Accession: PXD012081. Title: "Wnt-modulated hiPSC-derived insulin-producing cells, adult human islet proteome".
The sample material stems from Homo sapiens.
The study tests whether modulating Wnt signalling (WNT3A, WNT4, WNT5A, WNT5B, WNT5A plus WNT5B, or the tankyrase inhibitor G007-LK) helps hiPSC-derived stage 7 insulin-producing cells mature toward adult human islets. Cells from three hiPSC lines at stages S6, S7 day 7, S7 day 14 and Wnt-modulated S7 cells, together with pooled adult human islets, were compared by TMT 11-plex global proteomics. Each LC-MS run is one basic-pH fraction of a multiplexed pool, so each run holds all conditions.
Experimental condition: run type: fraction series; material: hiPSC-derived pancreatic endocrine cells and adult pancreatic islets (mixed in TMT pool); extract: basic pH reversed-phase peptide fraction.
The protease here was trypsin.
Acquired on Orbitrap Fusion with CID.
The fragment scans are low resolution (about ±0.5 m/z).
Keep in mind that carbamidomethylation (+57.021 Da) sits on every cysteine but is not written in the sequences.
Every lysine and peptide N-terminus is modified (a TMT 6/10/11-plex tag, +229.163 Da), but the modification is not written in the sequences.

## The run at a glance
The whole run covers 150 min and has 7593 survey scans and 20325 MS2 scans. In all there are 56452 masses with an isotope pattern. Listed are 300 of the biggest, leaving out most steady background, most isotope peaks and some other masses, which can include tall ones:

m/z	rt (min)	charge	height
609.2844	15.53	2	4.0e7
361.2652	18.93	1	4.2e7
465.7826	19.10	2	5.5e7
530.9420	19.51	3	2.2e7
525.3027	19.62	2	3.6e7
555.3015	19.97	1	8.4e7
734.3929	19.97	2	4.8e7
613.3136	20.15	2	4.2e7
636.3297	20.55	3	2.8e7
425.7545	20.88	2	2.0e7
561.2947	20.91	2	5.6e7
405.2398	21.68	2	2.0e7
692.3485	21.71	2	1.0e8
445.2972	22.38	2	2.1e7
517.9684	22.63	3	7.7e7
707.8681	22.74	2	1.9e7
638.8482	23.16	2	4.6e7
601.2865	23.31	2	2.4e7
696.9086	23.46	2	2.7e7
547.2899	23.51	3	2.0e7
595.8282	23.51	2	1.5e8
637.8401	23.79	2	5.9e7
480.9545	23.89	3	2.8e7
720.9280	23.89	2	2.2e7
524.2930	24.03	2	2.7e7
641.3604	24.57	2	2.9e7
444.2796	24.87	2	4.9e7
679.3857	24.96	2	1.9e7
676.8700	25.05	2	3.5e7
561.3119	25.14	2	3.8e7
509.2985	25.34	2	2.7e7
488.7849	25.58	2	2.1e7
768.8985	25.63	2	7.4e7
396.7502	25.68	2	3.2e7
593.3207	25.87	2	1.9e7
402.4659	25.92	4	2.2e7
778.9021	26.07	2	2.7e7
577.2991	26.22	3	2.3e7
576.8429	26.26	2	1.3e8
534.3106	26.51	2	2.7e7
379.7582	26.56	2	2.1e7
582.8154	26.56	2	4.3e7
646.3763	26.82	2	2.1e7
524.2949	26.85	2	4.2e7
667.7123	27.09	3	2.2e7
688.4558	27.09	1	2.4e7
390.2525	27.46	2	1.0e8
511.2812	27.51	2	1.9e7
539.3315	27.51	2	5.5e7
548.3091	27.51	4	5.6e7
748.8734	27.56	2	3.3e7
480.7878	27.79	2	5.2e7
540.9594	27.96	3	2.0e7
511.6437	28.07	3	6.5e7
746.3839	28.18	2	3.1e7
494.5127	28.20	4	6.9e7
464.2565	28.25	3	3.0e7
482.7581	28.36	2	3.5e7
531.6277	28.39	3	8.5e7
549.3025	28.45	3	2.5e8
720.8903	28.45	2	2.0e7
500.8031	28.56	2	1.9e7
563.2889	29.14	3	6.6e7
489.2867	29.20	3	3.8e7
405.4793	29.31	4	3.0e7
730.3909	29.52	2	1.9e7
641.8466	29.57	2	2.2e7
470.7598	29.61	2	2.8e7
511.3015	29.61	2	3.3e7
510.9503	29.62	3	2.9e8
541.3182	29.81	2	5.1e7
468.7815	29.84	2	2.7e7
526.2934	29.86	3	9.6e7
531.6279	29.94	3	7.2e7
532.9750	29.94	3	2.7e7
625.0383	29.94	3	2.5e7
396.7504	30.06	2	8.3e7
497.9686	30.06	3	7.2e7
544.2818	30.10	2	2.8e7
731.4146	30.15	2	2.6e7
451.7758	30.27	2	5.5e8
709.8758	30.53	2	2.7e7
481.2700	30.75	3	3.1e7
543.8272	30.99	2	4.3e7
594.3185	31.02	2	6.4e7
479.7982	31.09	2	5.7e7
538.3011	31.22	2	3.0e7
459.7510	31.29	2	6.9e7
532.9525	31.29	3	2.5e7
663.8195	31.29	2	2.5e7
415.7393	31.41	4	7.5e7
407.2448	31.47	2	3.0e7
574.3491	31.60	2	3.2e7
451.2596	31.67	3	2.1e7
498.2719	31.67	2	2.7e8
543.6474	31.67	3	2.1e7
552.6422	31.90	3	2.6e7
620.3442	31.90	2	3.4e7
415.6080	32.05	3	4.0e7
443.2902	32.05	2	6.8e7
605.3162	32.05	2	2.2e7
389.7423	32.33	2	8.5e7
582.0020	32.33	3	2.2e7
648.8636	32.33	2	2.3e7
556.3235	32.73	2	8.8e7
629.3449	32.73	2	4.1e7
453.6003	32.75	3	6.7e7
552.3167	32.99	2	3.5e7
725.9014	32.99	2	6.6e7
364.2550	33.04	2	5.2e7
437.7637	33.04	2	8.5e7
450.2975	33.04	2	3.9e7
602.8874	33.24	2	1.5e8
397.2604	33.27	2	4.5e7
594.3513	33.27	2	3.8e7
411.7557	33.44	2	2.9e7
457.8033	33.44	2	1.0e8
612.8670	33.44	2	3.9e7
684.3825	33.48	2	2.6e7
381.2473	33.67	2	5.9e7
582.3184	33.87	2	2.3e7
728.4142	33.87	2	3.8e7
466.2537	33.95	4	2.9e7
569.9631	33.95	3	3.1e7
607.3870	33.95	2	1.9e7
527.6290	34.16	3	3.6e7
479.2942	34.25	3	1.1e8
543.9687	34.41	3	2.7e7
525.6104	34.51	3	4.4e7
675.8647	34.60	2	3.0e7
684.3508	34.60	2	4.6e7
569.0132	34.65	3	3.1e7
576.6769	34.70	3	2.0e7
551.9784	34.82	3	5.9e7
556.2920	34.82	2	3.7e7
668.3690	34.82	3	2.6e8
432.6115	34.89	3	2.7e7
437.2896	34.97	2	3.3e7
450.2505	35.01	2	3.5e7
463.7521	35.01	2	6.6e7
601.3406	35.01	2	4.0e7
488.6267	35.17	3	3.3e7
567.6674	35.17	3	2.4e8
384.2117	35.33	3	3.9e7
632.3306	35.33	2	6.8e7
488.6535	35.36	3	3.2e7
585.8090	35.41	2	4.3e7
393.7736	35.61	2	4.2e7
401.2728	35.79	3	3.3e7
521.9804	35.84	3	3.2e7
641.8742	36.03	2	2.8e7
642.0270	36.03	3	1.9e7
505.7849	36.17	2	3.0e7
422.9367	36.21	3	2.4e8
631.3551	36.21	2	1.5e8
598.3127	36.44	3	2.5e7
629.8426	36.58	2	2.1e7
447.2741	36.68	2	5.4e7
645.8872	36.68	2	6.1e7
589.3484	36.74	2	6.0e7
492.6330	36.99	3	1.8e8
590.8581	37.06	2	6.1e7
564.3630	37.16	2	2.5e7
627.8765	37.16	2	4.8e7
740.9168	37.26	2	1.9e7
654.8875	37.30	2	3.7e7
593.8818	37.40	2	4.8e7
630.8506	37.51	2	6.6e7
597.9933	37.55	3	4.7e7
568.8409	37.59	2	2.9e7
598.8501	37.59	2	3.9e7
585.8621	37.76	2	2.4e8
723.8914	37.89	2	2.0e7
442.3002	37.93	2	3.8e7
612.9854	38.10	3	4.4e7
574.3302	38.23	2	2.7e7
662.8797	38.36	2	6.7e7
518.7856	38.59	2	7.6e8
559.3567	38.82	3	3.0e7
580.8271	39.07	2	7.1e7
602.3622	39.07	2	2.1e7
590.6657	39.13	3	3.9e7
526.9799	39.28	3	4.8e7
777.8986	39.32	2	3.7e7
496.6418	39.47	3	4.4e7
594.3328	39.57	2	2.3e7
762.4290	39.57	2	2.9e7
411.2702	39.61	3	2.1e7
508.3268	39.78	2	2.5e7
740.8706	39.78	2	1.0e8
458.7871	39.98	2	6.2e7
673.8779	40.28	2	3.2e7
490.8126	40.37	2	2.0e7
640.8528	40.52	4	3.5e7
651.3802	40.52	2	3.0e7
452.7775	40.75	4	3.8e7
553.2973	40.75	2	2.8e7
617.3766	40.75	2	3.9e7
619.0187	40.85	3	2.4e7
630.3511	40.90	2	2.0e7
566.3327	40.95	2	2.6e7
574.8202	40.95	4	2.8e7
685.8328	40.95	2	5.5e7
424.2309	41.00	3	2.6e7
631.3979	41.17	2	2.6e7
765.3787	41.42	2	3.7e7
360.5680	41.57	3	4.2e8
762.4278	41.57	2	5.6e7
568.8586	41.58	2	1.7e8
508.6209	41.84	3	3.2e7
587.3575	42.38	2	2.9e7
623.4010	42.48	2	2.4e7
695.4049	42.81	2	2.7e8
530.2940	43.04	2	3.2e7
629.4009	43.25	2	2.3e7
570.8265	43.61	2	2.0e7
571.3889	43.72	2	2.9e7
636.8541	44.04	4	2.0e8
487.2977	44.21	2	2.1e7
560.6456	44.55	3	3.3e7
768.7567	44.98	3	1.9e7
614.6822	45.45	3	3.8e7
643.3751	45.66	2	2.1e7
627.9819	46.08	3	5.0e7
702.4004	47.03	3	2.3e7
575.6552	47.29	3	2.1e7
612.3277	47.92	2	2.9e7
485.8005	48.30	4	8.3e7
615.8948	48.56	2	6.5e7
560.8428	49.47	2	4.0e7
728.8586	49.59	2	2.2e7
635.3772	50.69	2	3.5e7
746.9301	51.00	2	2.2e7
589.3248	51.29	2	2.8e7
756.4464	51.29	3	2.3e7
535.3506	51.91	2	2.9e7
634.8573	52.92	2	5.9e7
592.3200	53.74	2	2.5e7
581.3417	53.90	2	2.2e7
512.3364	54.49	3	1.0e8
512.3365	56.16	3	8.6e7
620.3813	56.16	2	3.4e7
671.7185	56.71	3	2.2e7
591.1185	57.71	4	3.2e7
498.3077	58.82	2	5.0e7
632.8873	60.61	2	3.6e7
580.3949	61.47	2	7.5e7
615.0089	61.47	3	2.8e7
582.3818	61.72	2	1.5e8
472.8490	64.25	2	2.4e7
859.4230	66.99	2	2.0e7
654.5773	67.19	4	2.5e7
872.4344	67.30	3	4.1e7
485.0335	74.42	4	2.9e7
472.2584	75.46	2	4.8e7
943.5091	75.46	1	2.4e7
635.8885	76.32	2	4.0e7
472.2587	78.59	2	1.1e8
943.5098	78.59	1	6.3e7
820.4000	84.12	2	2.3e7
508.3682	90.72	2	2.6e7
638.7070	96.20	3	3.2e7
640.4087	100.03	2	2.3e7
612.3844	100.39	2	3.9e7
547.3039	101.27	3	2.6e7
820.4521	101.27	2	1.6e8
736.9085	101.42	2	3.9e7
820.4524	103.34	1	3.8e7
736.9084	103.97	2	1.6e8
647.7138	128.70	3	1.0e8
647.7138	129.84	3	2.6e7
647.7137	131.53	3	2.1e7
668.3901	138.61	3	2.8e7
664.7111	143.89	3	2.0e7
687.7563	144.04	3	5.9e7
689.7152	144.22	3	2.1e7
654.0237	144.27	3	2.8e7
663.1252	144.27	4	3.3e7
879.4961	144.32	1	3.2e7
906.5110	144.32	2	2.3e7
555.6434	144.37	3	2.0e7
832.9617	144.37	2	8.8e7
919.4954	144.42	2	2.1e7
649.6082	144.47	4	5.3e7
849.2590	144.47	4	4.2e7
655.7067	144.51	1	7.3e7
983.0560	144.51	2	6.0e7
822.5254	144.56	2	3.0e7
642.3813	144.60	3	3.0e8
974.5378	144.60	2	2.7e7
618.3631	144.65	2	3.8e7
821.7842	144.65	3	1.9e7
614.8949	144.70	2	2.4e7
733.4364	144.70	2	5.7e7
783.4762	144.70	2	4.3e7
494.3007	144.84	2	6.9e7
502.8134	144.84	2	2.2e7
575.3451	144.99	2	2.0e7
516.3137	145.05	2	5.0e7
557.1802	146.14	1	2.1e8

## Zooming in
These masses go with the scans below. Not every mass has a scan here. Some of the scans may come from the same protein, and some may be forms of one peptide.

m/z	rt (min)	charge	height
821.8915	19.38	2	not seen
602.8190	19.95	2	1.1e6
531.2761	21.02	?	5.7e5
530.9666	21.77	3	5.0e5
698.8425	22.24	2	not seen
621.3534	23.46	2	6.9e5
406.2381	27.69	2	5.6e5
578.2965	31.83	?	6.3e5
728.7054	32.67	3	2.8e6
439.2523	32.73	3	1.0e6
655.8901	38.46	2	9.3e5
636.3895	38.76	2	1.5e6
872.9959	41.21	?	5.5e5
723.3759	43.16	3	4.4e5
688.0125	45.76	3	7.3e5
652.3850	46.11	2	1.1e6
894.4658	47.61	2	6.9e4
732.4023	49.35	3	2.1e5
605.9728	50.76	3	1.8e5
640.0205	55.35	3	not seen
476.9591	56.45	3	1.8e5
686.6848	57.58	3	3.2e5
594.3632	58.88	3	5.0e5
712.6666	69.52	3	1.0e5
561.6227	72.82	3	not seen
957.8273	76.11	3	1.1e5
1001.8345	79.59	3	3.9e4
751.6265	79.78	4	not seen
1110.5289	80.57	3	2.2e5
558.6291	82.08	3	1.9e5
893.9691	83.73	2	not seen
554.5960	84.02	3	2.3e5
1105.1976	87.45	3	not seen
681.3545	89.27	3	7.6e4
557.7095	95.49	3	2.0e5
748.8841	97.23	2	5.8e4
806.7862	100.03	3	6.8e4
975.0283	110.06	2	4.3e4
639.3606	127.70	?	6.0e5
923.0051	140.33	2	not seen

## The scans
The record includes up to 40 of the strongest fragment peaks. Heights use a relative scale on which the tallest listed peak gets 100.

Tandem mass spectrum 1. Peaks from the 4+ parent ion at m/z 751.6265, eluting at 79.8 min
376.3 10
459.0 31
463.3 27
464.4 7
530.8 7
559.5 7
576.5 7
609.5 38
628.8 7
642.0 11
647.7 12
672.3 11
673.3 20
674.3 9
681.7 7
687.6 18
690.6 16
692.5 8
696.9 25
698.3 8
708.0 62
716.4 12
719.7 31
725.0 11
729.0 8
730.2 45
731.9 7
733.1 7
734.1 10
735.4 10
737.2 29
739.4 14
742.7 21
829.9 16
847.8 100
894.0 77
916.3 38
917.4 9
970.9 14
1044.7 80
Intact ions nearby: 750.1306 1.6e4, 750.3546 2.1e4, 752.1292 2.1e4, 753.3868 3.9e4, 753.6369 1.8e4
Ions assigned: 376.3 (y1 +K), 463.3 (y2 +S), 576.5 (y3 +L), 690.6 (y4 +N), 459.0 (y6²⁺ +PE), 609.5 (y9²⁺ +PGF), 716.4 (b5), 530.8 (b9²⁺), 672.3 (b12²⁺ +GPE), 708.0 (b13²⁺ +A), 829.9 (b15²⁺ +PM(+15.99)), 894.0 (b16²⁺ +Q), 970.9 (b18²⁺ +PG), 1044.7 (b19²⁺ +F), 673.3 (y10²⁺ or y4-NH3), 464.4 (y2 iso1)
Putative IDs:
- GASDRDAASGPEAPM(+15.99)QPGFPENLSK (firm)

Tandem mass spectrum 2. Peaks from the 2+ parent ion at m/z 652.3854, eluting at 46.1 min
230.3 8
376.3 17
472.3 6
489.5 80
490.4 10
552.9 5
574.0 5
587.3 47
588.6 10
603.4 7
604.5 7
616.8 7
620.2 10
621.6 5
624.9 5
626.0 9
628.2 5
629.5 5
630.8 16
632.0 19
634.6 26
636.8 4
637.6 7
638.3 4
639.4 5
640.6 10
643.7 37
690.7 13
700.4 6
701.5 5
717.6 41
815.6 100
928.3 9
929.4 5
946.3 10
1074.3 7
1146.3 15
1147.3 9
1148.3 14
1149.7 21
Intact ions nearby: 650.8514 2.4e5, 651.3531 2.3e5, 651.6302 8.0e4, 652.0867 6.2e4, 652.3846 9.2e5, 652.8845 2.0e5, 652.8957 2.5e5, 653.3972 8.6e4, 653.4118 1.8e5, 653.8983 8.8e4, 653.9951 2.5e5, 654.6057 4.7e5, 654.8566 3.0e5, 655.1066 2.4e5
Ions assigned: 376.3 (y1 +K), 489.5 (y2 +I), 717.6 (y4 +LD), 946.3 (y6 +ND), 587.3 (b4), 815.6 (b6 +LD), 643.7 (parent-H2O²⁺), 490.4 (y2 iso1)
Putative IDs:
- GANDLDIK (firm)

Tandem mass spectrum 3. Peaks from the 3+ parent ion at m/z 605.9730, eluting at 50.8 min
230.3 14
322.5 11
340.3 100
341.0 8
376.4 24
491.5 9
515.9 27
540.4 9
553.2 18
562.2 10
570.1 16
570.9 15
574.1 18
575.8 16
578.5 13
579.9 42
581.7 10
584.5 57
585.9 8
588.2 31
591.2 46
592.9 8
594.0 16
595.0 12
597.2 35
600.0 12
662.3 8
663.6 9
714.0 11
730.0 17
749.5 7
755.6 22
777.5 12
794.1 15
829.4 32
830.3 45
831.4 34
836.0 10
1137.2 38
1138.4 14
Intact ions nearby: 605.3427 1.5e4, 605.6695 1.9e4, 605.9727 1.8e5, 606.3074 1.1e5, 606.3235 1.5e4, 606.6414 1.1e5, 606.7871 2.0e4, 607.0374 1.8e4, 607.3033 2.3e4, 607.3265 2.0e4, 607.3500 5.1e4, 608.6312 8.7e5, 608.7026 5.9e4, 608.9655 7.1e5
Ions assigned: 340.3 (y3²⁺ +FRK), 794.1 (y4 +D), 663.6 (y8²⁺), 714.0 (y9²⁺ +T), 562.2 (b3 +CTA), 836.0 (b5 +CN), 1137.2 (b7 +WD), 662.3 (y3-NH3), 600.0 (parent-H2O³⁺)
Putative IDs:
- CTACNWDFRK (firm)

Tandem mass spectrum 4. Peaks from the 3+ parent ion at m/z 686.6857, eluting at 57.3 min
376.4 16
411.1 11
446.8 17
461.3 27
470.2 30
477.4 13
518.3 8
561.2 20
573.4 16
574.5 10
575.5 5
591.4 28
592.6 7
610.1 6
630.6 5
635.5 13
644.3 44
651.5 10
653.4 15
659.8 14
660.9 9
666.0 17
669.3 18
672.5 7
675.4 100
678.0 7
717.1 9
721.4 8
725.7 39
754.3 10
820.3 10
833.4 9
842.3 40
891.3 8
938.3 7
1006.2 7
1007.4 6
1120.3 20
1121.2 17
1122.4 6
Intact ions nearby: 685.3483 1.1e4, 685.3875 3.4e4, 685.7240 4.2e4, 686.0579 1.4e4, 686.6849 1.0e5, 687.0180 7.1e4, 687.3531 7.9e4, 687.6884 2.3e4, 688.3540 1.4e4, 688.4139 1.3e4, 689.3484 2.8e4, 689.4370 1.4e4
Ions assigned: 376.4 (y1 +K), 477.4 (y2 +T), 591.4 (y3 +N), 754.3 (y4 +Y), 470.2 (y6²⁺ +PS), 669.3 (y10²⁺), 721.4 (b4), 820.3 (b5 +V), 561.2 (b8²⁺ +ADN), 842.3 (b13²⁺), 573.4 (y3-H2O), 644.3 (b10-H2O²⁺), 725.7 (b11-H2O²⁺), 592.6 (y3 iso1)
Putative IDs:
- LCAM(+15.99)VADNPSYNTK (firm)

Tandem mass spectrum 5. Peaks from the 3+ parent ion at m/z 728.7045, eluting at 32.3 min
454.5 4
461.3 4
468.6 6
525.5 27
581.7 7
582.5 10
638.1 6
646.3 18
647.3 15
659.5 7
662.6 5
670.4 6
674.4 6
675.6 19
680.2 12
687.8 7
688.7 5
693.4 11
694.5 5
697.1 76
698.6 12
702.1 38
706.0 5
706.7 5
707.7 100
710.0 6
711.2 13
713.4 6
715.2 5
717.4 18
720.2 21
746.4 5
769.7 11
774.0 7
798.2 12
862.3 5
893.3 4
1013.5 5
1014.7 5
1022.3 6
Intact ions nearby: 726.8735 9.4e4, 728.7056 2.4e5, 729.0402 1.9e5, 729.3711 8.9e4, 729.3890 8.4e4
Ions assigned: 461.3 (y4), 746.4 (y7 +VGE), 893.3 (y8 +M(+15.99)), 670.4 (b4), 525.5 (b7²⁺ +QHN), 581.7 (b8²⁺ +L), 646.3 (b9²⁺ +E), 720.2 (b10²⁺ +M(+15.99)), 769.7 (b11²⁺ +V), 680.2 (b16³⁺), 711.2 (b10-H2O²⁺ or b10-NH3²⁺), 798.2 (b12²⁺ or b5)
Putative IDs:
- AQLQQHNLEM(+15.99)VGEGTRQ (firm)

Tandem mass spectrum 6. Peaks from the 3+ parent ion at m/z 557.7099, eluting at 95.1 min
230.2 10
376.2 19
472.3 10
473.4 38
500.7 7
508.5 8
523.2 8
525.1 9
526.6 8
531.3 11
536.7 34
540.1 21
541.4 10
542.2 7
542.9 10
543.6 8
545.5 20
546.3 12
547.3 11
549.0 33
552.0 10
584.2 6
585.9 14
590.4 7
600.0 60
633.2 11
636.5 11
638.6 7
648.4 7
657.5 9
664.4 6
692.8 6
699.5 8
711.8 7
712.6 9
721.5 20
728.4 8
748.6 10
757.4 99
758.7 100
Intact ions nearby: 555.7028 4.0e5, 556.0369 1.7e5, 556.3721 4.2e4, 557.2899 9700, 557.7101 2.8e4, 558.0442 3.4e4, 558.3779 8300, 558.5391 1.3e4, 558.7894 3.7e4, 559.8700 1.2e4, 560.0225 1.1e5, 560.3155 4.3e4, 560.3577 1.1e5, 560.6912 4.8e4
Ions assigned: 376.2 (y1 +K), 473.4 (y2 +P), 472.3 (y4²⁺ +IK), 536.7 (y5²⁺ +Q), 636.5 (y7²⁺ +SL), 692.8 (y8²⁺ +L), 728.4 (b5), 600.0 (b7²⁺ +IK), 648.4 (b8²⁺ +P), 552.0 (parent-H2O³⁺)
Putative IDs:
- GLSLQIKPK (firm)

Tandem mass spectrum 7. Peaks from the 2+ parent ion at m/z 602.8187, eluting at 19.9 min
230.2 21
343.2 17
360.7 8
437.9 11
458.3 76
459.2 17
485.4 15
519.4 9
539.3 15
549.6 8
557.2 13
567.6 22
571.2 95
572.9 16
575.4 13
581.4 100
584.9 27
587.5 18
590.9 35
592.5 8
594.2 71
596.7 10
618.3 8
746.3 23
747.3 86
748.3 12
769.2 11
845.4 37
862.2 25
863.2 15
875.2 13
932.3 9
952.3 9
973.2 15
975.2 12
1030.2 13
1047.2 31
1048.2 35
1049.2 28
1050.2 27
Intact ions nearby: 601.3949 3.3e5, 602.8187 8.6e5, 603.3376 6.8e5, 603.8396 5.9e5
Ions assigned: 230.2 (y4²⁺), 747.3 (y6 +CQ), 862.2 (y7 +D), 343.2 (b1 +L), 458.3 (b2 +D), 618.3 (b3 +C), 746.3 (b4 +Q), 845.4 (b5 +V), 1030.2 (b7 +QG), 594.2 (parent-H2O²⁺), 748.3 (y6 iso1), 863.2 (y7 iso1)
Putative IDs:
- LDCQVQGR (firm)

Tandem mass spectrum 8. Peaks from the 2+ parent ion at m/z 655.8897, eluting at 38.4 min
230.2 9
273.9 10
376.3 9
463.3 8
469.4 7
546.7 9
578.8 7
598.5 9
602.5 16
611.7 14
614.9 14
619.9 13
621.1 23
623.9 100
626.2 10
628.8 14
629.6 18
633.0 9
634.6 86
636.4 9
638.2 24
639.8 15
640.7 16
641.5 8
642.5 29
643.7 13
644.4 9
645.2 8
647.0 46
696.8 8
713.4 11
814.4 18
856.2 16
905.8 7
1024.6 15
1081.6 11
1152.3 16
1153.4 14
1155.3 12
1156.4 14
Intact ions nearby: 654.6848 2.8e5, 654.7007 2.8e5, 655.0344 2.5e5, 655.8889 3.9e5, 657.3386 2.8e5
Ions assigned: 376.3 (y1 +K), 463.3 (y2 +S), 626.2 (y3 +Y), 713.4 (y4 +S), 814.4 (y5 +T), 1024.6 (y7 +PI), 598.5 (b4), 469.4 (a3), 647.0 (parent-H2O²⁺)
Putative IDs:
- GPITSYSK (good)

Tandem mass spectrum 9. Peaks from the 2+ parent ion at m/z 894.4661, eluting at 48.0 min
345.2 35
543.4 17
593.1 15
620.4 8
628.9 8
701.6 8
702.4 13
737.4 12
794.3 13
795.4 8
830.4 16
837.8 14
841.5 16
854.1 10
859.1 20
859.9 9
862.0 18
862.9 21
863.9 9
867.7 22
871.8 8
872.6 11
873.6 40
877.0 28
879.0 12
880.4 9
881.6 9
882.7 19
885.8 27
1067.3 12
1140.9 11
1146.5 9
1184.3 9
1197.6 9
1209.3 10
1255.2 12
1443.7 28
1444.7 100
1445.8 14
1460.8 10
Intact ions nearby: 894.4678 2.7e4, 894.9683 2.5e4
Ions assigned: 1443.7 (y14), 345.2 (b1 +N(+0.98)), 885.8 (parent-H2O²⁺)
Putative IDs:
- N(+0.98)GQIQYSIGGPNPGR (speculative)
- AAEEAEEARVQAER (speculative)

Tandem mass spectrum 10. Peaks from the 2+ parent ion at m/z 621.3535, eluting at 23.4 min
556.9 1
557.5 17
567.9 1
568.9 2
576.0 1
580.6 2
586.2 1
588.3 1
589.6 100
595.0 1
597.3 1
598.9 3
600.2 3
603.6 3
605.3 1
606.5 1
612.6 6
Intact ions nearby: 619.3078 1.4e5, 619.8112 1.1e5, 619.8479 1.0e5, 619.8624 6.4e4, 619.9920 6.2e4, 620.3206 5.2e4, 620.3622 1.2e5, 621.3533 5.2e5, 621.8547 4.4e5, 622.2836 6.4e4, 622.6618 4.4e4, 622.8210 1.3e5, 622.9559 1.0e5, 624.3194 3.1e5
Ions assigned: -
Putative IDs:
- M(+15.99)VSGM(+15.99)VK (tentative)

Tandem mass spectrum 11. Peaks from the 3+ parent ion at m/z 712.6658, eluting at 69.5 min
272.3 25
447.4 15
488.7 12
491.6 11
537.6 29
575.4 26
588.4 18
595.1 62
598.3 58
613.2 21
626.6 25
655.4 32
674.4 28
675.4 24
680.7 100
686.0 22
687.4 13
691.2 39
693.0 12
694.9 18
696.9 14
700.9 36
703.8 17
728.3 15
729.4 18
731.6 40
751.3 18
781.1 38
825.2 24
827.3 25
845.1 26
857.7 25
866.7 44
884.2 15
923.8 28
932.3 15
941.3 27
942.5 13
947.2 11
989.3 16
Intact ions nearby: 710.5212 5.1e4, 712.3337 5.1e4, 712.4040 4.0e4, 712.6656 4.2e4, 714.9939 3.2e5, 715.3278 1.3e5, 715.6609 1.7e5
Ions assigned: -
Putative IDs: no peptide assigned

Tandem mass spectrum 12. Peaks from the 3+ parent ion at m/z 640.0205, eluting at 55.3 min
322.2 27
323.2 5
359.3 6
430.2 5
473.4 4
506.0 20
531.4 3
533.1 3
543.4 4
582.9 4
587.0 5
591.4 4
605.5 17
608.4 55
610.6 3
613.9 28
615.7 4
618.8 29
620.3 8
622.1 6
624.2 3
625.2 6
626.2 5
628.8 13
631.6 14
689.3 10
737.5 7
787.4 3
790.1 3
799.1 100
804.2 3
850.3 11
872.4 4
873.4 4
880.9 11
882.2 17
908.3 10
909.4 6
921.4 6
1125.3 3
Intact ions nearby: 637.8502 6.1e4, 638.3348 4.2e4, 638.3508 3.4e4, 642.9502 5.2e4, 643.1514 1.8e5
Ions assigned: 322.2 (y2 +FR), 506.0 (y6²⁺), 787.4 (y11²⁺), 543.4 (b3 +DVV), 908.3 (b6 +HLD), 799.1 (b10²⁺), 872.4 (b11²⁺ +F), 909.4 (b6 iso1)
Putative IDs:
- DVVHLDSEKDFR (firm)

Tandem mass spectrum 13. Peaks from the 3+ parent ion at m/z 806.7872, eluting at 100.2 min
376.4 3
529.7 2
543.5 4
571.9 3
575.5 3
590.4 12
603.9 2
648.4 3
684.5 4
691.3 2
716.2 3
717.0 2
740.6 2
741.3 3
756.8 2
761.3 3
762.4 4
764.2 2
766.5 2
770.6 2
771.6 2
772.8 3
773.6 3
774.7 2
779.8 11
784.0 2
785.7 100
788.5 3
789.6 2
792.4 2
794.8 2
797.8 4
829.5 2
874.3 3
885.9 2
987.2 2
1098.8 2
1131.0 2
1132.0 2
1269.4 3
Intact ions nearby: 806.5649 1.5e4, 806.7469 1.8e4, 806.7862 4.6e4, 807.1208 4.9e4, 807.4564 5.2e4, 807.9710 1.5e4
Ions assigned: 648.4 (y6), 761.3 (y7 +L), 874.3 (y8 +L), 1269.4 (y12), 716.2 (b9²⁺), 772.8 (b10²⁺ +L), 829.5 (b11²⁺ +L)
Putative IDs:
- KTM(+15.99)QGEGPQLLLSEAVSR (good)

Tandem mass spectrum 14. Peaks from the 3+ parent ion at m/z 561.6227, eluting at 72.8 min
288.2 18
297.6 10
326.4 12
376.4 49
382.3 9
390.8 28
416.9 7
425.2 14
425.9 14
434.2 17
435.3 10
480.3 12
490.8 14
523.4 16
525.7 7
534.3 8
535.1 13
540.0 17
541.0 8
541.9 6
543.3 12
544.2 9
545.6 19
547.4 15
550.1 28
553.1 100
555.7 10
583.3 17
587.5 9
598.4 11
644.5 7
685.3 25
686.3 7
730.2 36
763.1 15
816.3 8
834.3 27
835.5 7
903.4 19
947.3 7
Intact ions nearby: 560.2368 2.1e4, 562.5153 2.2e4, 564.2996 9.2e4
Ions assigned: 598.4 (y4), 685.3 (y5 +S), 816.3 (y6 +M), 903.4 (y7 +S), 545.6 (y9²⁺ +GE), 480.3 (b2 +IH), 297.6 (b3²⁺ +N), 326.4 (b4²⁺ +G), 390.8 (b5²⁺ +E), 434.2 (b6²⁺ +S), 543.3 (b8²⁺ +MS), 425.2 (b6-H2O²⁺), 490.8 (b7-H2O²⁺), 534.3 (b8-H2O²⁺), 555.7 (parent-H2O³⁺), 686.3 (y5 iso1)
Putative IDs:
- IHNGESMSYLFR (good)

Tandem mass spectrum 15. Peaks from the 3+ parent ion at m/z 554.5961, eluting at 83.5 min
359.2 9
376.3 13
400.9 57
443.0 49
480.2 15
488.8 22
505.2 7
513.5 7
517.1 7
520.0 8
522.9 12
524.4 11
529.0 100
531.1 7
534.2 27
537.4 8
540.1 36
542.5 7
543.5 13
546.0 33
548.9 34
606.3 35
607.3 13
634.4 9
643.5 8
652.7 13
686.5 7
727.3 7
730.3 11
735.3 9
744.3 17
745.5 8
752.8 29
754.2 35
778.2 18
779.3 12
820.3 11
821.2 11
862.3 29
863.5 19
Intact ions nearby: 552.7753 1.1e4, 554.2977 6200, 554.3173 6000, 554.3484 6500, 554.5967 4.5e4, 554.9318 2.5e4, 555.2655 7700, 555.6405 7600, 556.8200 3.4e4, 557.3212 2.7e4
Ions assigned: -
Putative IDs: unassigned

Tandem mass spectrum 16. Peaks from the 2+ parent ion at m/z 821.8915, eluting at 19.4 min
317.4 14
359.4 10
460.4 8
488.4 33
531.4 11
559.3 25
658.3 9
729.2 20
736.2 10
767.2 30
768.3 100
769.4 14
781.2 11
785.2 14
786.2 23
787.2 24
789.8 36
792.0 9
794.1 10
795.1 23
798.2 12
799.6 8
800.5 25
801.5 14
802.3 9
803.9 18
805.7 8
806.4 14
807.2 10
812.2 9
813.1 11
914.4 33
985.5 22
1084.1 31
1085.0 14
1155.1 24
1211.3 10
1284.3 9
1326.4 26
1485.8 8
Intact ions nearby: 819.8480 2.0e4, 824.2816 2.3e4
Ions assigned: 658.3 (y6), 729.2 (y7 +A), 1084.1 (y10 +PEE), 1284.3 (y12 +EA), 488.4 (b2 +EE), 559.3 (b3 +A), 785.2 (b5 +PE), 914.4 (b6 +E), 985.5 (b7 +A), 1211.3 (b9 +PE), 1326.4 (b10 +D), 767.2 (b5-H2O), 531.4 (a3), 813.1 (parent-H2O²⁺), 1085.0 (y10 iso1)
Putative IDs:
- EEAPEEAPEDAAR (firm)

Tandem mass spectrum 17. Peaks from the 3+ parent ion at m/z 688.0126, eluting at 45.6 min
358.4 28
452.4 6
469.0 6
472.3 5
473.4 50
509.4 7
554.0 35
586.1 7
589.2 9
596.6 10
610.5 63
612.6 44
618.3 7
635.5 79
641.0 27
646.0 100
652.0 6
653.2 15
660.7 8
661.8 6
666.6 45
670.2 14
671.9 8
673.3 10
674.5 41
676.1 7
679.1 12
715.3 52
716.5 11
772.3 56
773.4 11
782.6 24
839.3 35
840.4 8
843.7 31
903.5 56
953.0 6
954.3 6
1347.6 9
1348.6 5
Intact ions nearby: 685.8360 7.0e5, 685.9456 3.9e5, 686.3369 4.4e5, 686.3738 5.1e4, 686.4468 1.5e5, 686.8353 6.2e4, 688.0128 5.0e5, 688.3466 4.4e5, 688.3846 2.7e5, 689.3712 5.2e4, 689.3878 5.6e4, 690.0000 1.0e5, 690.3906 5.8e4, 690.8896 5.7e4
Ions assigned: 618.3 (y6), 715.3 (y7 +P), 358.4 (y7²⁺), 772.3 (y8 +G), 612.6 (y13²⁺), 641.0 (y14²⁺ +G), 782.6 (b6), 839.3 (b7 +G), 554.0 (b10²⁺ +PP(+15.99)G), 610.5 (b11²⁺ +L), 646.0 (b12²⁺ +A), 1347.6 (b13 +G), 674.5 (b13²⁺), 716.5 (y7 iso1), 773.4 (y8 iso1), 840.4 (b7 iso1), 1348.6 (b13 iso1)
Putative IDs:
- GPP(+15.99)GPMGPP(+15.99)GLAGPP(+15.99)GESGR (speculative)
- GPPGPM(+15.99)GPP(+15.99)GLAGPP(+15.99)GESGR (speculative)
The site of the modification is ambiguous.

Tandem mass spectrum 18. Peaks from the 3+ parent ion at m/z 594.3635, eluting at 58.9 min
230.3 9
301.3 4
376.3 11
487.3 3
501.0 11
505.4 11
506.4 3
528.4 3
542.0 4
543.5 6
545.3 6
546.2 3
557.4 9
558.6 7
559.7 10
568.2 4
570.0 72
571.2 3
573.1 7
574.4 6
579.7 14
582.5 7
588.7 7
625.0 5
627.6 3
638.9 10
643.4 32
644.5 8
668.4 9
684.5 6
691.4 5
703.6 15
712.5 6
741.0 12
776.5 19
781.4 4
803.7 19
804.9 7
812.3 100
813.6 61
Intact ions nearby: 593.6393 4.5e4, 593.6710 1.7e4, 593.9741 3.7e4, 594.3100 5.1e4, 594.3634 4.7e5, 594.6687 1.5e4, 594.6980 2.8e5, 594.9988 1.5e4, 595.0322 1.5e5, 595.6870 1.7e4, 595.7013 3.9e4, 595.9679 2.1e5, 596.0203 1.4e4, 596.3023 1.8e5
Ions assigned: 376.3 (y1 +K), 505.4 (y2 +E), 668.4 (y3 +Y), 781.4 (y4 +L), 570.0 (y5²⁺ +K), 627.6 (y6²⁺ +D), 684.5 (y7²⁺ +N), 741.0 (y8²⁺ +L), 301.3 (b1 +A), 528.4 (b3 +LN), 643.4 (b4 +D), 501.0 (b5²⁺ +K), 557.4 (b6²⁺ +L), 638.9 (b7²⁺ +Y), 703.6 (b8²⁺ +E), 487.3 (y2-H2O), 506.4 (y2 iso1), 644.5 (b4 iso1)
Putative IDs:
- ALNDKLYEK (firm)

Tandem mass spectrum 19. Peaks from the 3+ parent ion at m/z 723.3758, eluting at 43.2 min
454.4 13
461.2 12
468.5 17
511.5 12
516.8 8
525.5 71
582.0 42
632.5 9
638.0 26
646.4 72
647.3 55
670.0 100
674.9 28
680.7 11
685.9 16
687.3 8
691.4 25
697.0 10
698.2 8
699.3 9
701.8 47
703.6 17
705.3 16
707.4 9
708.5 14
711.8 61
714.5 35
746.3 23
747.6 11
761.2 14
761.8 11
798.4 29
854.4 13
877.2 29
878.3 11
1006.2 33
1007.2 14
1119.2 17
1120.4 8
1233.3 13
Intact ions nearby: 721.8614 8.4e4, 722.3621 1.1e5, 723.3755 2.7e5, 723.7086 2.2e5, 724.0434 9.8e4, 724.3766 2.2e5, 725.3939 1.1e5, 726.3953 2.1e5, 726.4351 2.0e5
Compared with scan 5, the neutral mass is about 15.99 Da lighter. The peaks in common include scan 5's b4, b7²⁺, b8²⁺, b9²⁺, y4 and y7. Shifted by that mass, divided by the ion's charge: scan 5's b10²⁺ to 711.8, y8 to 877.2.
Ions assigned: 461.2 (y4), 746.3 (y7 +VGE), 877.2 (y8 +M), 1006.2 (y9 +E), 1119.2 (y10 +L), 1233.3 (y11 +N), 685.9 (y12²⁺ +H), 670.0 (b4), 798.4 (b5 +Q), 525.5 (b7²⁺ +HN), 582.0 (b8²⁺ +L), 646.4 (b9²⁺ +E), 711.8 (b10²⁺ +M), 761.2 (b11²⁺ +V), 854.4 (b13²⁺ +GE), 878.3 (y8 iso1), 1007.2 (y9 iso1), 1120.4 (y10 iso1)
Putative IDs:
- AQLQQHNLEMVGEGTRQ (firm)

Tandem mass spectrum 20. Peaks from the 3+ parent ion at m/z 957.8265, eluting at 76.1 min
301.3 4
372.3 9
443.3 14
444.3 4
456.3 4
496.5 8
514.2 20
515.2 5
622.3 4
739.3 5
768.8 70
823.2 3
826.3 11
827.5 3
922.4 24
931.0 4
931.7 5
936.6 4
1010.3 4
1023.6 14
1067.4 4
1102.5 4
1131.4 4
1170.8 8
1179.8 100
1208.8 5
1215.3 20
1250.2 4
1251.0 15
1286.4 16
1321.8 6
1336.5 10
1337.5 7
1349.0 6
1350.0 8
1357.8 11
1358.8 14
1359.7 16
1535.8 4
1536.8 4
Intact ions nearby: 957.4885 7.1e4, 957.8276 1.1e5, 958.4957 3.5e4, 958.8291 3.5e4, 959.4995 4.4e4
Ions assigned: 456.3 (y4), 496.5 (y10²⁺), 1535.8 (y15), 768.8 (y15²⁺), 1023.6 (y21²⁺), 1067.4 (y22²⁺ +S), 1131.4 (y24²⁺ +GA), 1179.8 (y25²⁺ +P), 1215.3 (y26²⁺ +A), 1251.0 (y27²⁺ +A), 1286.4 (y28²⁺ +A), 301.3 (b1 +A), 372.3 (b2 +A), 443.3 (b3 +A), 514.2 (b4 +A), 739.3 (b7 +PGA), 826.3 (b8 +S), 1010.3 (b10 +PS), 1336.5 (b14), 1208.8 (b25²⁺), 1349.0 (b28²⁺ +PLA), 922.4 (y19-H2O²⁺), 1170.8 (y25-H2O²⁺ or y25-NH3²⁺), 444.3 (b3 iso1), 515.2 (b4 iso1), 1337.5 (b14 iso1), 1536.8 (y15 iso1)
Putative IDs:
- AAAAPGASPSPGGDAAWSEAGPGPRPLAR (good)

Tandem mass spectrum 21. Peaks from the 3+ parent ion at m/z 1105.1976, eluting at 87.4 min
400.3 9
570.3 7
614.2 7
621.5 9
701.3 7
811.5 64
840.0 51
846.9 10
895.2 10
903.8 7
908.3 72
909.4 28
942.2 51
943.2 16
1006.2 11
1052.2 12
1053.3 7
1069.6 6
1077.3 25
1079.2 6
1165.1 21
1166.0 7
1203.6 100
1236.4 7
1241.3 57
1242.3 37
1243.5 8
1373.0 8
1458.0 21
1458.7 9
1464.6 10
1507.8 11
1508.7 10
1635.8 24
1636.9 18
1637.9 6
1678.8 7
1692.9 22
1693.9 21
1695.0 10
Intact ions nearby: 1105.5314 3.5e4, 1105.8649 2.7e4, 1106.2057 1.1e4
Ions assigned: 614.2 (y6), 701.3 (y7 +S), 942.2 (y10 +P(+15.99)GA), 1241.3 (y13 +P(+15.99)GE), 621.5 (y13²⁺), 811.5 (y17²⁺), 1678.8 (y18 +G), 840.0 (y18²⁺), 903.8 (y19²⁺ +Q), 1006.2 (y21²⁺ +GF), 1203.6 (y25²⁺), 1373.0 (y29²⁺), 1458.0 (y31²⁺ +P(+15.99)G), 400.3 (b2 +GL), 570.3 (b4 +P(+15.99)G), 908.3 (b8), 1507.8 (b14), 1635.8 (b15 +Q), 1692.9 (b16 +G), 846.9 (b16²⁺), 909.4 (b8 iso1), 943.2 (y10 iso1), 1242.3 (y13 iso1), 1508.7 (b14 iso1), 1636.9 (b15 iso1), 1693.9 (b16 iso1)
Putative IDs:
- GLP(+15.99)GPP(+15.99)GAP(+15.99)GPQGFQGPPGEP(+15.99)GEP(+15.99)GASGPMGPR (speculative)

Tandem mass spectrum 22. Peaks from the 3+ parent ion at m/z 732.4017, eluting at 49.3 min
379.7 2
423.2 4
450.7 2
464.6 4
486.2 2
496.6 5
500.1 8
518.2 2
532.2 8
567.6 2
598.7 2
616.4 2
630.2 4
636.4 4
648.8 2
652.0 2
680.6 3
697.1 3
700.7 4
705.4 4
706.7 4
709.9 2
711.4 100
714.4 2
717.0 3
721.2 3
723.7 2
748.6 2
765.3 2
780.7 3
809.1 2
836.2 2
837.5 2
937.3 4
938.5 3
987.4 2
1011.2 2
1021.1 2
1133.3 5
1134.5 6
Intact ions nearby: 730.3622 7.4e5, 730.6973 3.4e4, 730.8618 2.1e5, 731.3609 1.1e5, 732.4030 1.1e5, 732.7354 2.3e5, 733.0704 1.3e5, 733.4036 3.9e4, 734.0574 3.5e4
Ions assigned: 765.3 (y6), 937.3 (y8 +TA)
Putative IDs:
- KVASM(+15.99)APVTAEGFQER (firm)

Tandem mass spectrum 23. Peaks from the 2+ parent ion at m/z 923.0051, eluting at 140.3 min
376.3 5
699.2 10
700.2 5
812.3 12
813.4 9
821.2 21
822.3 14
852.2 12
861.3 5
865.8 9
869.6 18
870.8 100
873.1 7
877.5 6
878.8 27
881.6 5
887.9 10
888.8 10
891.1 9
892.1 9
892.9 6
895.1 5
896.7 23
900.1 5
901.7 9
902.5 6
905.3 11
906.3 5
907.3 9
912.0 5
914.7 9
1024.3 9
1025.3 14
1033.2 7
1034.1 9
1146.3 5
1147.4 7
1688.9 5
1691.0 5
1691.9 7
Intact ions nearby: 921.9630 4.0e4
Ions assigned: 376.3 (y1 +K), 699.2 (y3 +CY), 812.3 (y4 +I), 1024.3 (y6 +LV), 821.2 (b5), 914.7 (parent-NH3²⁺), 700.2 (y3 iso1), 822.3 (b5 iso1)
Putative IDs:
- SQNFDLVICYK (good)

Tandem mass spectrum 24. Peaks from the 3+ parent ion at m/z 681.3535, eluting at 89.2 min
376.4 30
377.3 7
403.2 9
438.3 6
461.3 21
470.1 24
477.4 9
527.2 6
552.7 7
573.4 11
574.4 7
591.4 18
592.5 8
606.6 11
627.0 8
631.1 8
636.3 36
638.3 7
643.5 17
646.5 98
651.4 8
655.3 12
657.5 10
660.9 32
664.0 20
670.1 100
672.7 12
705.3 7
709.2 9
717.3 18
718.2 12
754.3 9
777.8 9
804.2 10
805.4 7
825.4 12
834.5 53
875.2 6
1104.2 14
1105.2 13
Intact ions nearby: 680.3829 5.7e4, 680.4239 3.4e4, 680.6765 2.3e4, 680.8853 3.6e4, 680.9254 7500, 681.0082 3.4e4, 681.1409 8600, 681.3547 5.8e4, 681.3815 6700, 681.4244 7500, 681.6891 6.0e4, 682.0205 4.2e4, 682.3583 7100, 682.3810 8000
Compared with scan 4, this peptide measures about 16.00 Da lighter. The peaks in common include that scan's y1, y2, y3, y4 and y6²⁺. Moved by the same mass: that scan's b4 to 705.3, b5 to 804.2.
Ions assigned: 376.4 (y1 +K), 477.4 (y2 +T), 591.4 (y3 +N), 754.3 (y4 +Y), 470.1 (y6²⁺ +PS), 527.2 (y7²⁺ +N), 705.3 (b4), 804.2 (b5 +V), 438.3 (b6²⁺ +A), 552.7 (b8²⁺ +DN), 573.4 (y3-H2O), 717.3 (b11-H2O²⁺), 377.3 (y1 iso1), 592.5 (y3 iso1), 805.4 (b5 iso1)
Putative IDs:
- LCAMVADNPSYNTK (firm)

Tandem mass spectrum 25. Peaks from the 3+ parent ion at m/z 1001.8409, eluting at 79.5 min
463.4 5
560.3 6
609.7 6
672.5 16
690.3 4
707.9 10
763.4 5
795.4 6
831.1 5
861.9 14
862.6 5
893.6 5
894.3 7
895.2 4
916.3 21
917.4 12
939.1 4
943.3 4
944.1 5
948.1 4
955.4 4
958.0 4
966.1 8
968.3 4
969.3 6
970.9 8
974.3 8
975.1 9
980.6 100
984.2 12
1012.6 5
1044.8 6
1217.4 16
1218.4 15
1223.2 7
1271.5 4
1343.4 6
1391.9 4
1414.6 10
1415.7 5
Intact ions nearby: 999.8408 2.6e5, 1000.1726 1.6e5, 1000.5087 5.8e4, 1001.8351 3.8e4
The same neutral mass as scan 1, in a different charge state and at about the same time. Shared peaks include scan 1's b12²⁺, b13²⁺, b16²⁺, b18²⁺ and y4.
Ions assigned: 690.3 (y4), 916.3 (y6 +PE), 1217.4 (y9 +PGF), 795.4 (y12²⁺ +PM(+15.99)Q), 944.1 (y15²⁺ +PEA), 560.3 (b4), 831.1 (b6 +RD), 1343.4 (b12), 672.5 (b12²⁺), 1414.6 (b13 +A), 707.9 (b13²⁺), 893.6 (b16²⁺ +PM(+15.99)Q), 970.9 (b18²⁺ +PG), 955.4 (b8-H2O), 917.4 (y6 iso1), 1218.4 (y9 iso1), 1415.7 (b13 iso1)
Putative IDs:
- GASDRDAASGPEAPM(+15.99)QPGFPENLSK (good)

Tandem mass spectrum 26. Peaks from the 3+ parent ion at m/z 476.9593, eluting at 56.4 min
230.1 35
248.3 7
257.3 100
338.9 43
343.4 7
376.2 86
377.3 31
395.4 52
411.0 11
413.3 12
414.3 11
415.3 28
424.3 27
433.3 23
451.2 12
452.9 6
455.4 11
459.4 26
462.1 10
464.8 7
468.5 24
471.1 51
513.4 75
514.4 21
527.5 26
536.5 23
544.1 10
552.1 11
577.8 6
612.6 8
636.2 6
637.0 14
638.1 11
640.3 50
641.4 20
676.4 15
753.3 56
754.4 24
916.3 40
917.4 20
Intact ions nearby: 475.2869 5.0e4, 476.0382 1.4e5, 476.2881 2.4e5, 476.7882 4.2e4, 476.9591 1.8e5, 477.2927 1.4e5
Ions assigned: 376.2 (y1 +K), 513.4 (y2 +H), 257.3 (y2²⁺), 676.4 (y3 +Y), 338.9 (y3²⁺), 395.4 (y4²⁺ +L), 544.1 (y7²⁺ +APE), 343.4 (b1 +I), 640.3 (b4 +APE), 753.3 (b5 +L), 916.3 (b6 +Y), 527.5 (b7²⁺ +H), 471.1 (parent-H2O³⁺), 514.4 (y2 iso1), 641.4 (b4 iso1), 754.4 (b5 iso1), 917.4 (b6 iso1)
Putative IDs:
- IAPELYHK (firm)

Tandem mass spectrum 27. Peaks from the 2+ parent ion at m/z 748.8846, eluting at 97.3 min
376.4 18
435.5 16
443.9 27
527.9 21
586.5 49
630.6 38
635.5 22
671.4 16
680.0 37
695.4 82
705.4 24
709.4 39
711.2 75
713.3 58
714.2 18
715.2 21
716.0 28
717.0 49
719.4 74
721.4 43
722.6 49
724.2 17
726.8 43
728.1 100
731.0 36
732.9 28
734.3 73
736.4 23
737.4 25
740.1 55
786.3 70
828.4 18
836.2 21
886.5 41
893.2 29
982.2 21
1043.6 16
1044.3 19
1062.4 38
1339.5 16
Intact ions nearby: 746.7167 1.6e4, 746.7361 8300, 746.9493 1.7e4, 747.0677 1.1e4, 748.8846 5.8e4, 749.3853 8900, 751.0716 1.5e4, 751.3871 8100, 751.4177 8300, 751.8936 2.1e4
Ions assigned: 711.2 (y5), 982.2 (y8 +GVD), 671.4 (b5), 786.3 (b6 +D), 1062.4 (b8 +FE), 1044.3 (b8-H2O), 740.1 (parent-H2O²⁺)
Putative IDs:
- ATIGVDFEMER (good)

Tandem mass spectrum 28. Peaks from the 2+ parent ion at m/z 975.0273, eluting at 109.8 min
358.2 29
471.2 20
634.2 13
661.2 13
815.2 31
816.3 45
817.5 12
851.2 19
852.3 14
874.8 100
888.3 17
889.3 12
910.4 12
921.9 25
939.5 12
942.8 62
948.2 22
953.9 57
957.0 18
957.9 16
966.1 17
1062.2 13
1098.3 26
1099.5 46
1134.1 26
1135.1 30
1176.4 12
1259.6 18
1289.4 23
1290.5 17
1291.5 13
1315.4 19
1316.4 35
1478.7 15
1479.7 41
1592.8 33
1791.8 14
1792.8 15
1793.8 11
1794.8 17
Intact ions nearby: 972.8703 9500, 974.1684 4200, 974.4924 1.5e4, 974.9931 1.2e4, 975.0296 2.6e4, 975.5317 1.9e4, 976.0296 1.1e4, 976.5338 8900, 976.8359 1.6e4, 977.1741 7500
Ions assigned: 661.2 (y7), 888.3 (y10 +GGI), 1098.3 (y12 +PL), 1315.4 (y14 +GC), 1478.7 (y15 +Y), 358.2 (b1 +Q), 471.2 (b2 +I), 634.2 (b3 +Y), 851.2 (b5 +GC), 948.2 (b6 +P), 966.1 (parent-H2O²⁺), 889.3 (y10 iso1)
Putative IDs:
- QIYGCPLGGIGGGTITR (good)

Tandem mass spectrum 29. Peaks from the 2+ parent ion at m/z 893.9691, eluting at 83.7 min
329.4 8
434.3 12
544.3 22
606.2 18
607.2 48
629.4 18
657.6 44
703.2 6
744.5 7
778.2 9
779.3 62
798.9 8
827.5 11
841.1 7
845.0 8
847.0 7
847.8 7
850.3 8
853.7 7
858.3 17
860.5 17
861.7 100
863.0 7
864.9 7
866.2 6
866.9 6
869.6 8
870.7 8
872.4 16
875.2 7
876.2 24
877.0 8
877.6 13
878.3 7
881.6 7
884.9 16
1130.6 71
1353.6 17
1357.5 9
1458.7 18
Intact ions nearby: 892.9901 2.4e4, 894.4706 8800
Ions assigned: 434.3 (y3 +MQR), 1130.6 (y10), 1357.5 (y13 +GGI), 1458.7 (y14 +T), 329.4 (b1 +V), 544.3 (b4 +TGG), 657.6 (b5 +I), 1353.6 (b12), 629.4 (a5), 884.9 (parent-H2O²⁺)
Putative IDs:
- VTGGIPGEVAQDMQR (good)

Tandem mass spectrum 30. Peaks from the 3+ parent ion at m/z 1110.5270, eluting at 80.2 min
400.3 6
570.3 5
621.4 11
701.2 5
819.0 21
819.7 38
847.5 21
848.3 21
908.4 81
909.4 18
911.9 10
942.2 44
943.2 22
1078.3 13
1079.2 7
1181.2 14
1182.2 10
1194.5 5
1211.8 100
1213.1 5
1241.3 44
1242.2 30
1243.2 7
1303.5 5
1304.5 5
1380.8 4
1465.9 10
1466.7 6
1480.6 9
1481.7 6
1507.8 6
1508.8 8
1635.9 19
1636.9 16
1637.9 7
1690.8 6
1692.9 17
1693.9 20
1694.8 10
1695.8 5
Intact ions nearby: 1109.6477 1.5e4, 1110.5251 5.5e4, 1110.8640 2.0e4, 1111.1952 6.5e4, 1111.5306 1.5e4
Ions assigned: 701.2 (y7), 942.2 (y10 +P(+15.99)GA), 1241.3 (y13 +P(+15.99)GE), 621.4 (y13²⁺), 819.7 (y17²⁺), 848.3 (y18²⁺ +G), 911.9 (y19²⁺ +Q), 1211.8 (y25²⁺), 1380.8 (y29²⁺), 1465.9 (y31²⁺ +P(+15.99)G), 400.3 (b2 +GL), 570.3 (b4 +P(+15.99)G), 908.4 (b8), 1303.5 (b12), 1507.8 (b14 +GF), 1635.9 (b15 +Q), 1692.9 (b16 +G), 1194.5 (b23²⁺), 1078.3 (b10 or y22²⁺), 909.4 (b8 iso1), 943.2 (y10 iso1), 1242.2 (y13 iso1), 1304.5 (b12 iso1), 1636.9 (b15 iso1), 1693.9 (b16 iso1)
Putative IDs:
- GLP(+15.99)GPP(+15.99)GAP(+15.99)GPQGFQGPP(+15.99)GEP(+15.99)GEP(+15.99)GASGPMGPR (speculative)

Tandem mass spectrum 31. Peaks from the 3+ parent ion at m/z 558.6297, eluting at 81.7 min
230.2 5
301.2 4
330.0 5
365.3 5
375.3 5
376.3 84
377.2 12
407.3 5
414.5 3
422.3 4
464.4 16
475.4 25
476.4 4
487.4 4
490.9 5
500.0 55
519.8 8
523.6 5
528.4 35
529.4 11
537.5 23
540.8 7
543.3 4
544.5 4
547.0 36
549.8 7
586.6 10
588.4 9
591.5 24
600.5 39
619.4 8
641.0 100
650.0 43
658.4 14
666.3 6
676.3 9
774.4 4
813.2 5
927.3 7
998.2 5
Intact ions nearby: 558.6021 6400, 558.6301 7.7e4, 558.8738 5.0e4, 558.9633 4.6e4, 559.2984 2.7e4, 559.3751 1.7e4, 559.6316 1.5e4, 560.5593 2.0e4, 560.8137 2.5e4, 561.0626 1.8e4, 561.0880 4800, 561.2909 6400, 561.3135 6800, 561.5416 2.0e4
Ions assigned: 376.3 (y1 +K), 475.4 (y2 +V), 619.4 (y4 +GS), 676.3 (y5 +G), 666.3 (b3 +CEF), 813.2 (b4 +F), 927.3 (b5 +N), 464.4 (b5²⁺), 500.0 (b6²⁺ +A), 528.4 (b7²⁺ +G), 600.5 (b9²⁺ +GS), 650.0 (b10²⁺ +V), 658.4 (y5-H2O), 365.3 (y6-H2O²⁺), 422.3 (y7-H2O²⁺), 490.9 (b6-H2O²⁺), 591.5 (b9-H2O²⁺), 641.0 (b10-H2O²⁺), 377.2 (y1 iso1), 476.4 (y2 iso1)
Putative IDs:
- CEFFNAGGSVK (firm)

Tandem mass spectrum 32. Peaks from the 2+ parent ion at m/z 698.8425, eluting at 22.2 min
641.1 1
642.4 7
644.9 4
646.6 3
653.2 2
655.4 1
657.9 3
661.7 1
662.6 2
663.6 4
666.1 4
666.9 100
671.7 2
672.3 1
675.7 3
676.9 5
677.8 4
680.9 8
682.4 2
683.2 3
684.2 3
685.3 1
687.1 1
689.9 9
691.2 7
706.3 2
Ions assigned: 691.2 (b4), 689.9 (parent-H2O²⁺)
Putative IDs:
- VCSDTPSVM(+15.99)R (tentative)

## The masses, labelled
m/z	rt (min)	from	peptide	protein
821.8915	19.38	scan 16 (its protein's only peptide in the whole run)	EEAPEEAPEDAAR	LIN28A (rests on one peptide)
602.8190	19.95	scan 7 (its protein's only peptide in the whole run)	LDCQVQGR	L1CAM (rests on one peptide)
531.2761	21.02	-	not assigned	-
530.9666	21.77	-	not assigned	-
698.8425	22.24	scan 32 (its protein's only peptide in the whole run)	VCSDTPSVM(+15.99)R (uncertain)	PGAP6, if the peptide is right (rests on one peptide)
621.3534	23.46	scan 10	M(+15.99)VSGM(+15.99)VK (uncertain)	KARS1, if the peptide is right
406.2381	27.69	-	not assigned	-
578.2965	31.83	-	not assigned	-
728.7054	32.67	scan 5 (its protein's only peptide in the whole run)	AQLQQHNLEM(+15.99)VGEGTRQ	USF2 (rests on one peptide)
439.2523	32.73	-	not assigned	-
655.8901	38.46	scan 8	GPITSYSK	KIAA1217
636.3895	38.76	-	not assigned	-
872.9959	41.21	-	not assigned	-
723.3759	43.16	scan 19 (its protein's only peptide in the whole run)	AQLQQHNLEMVGEGTRQ	USF2 (rests on one peptide)
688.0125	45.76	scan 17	GPP(+15.99)GPMGPP(+15.99)GLAGPP(+15.99)GESGR (only a guess)	COL1A1, if the peptide is right
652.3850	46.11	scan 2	GANDLDIK	COL5A2
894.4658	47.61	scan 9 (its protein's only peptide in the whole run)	N(+0.98)GQIQYSIGGPNPGR (only a guess)	NHLRC2, if the peptide is right (rests on one peptide)
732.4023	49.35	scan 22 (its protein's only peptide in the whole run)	KVASM(+15.99)APVTAEGFQER	ZNF622 (rests on one peptide)
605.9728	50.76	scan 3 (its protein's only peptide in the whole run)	CTACNWDFRK	ZNF423 (rests on one peptide)
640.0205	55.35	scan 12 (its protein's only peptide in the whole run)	DVVHLDSEKDFR	PDIA5 (rests on one peptide)
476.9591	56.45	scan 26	IAPELYHK	KARS1
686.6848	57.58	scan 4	LCAM(+15.99)VADNPSYNTK	LIG3
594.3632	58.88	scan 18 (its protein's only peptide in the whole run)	ALNDKLYEK	VAC14 (rests on one peptide)
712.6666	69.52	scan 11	not assigned	-
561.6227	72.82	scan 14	IHNGESMSYLFR	PRPSAP2
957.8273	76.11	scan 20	AAAAPGASPSPGGDAAWSEAGPGPRPLAR	MSH6
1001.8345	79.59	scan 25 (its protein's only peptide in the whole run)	GASDRDAASGPEAPM(+15.99)QPGFPENLSK	ADO (rests on one peptide)
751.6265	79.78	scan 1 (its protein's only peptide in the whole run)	GASDRDAASGPEAPM(+15.99)QPGFPENLSK	ADO (rests on one peptide)
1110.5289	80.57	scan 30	GLP(+15.99)GPP(+15.99)GAP(+15.99)GPQGFQGPP(+15.99)GEP(+15.99)GEP(+15.99)GASGPMGPR (only a guess)	COL1A1, if the peptide is right
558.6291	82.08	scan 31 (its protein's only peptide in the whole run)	CEFFNAGGSVK	CBS (rests on one peptide)
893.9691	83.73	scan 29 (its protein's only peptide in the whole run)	VTGGIPGEVAQDMQR	ASAP3 (rests on one peptide)
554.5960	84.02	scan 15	not assigned	-
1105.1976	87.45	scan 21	GLP(+15.99)GPP(+15.99)GAP(+15.99)GPQGFQGPPGEP(+15.99)GEP(+15.99)GASGPMGPR (only a guess)	COL1A1, if the peptide is right
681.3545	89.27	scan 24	LCAMVADNPSYNTK	LIG3
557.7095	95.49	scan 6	GLSLQIKPK	TRRAP
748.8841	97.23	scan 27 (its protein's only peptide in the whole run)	ATIGVDFEMER	RAB34 (rests on one peptide)
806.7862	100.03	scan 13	KTM(+15.99)QGEGPQLLLSEAVSR	BAG6
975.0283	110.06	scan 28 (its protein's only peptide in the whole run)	QIYGCPLGGIGGGTITR	GBA2 (rests on one peptide)
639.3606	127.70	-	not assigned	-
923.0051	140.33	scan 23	SQNFDLVICYK	MSH6

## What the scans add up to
- Scans 20 and 23: 2 peptides of DNA mismatch repair protein Msh6 (MSH6, P52701). These scans cover residues 34-62 and 418-428 of its 1360 residues.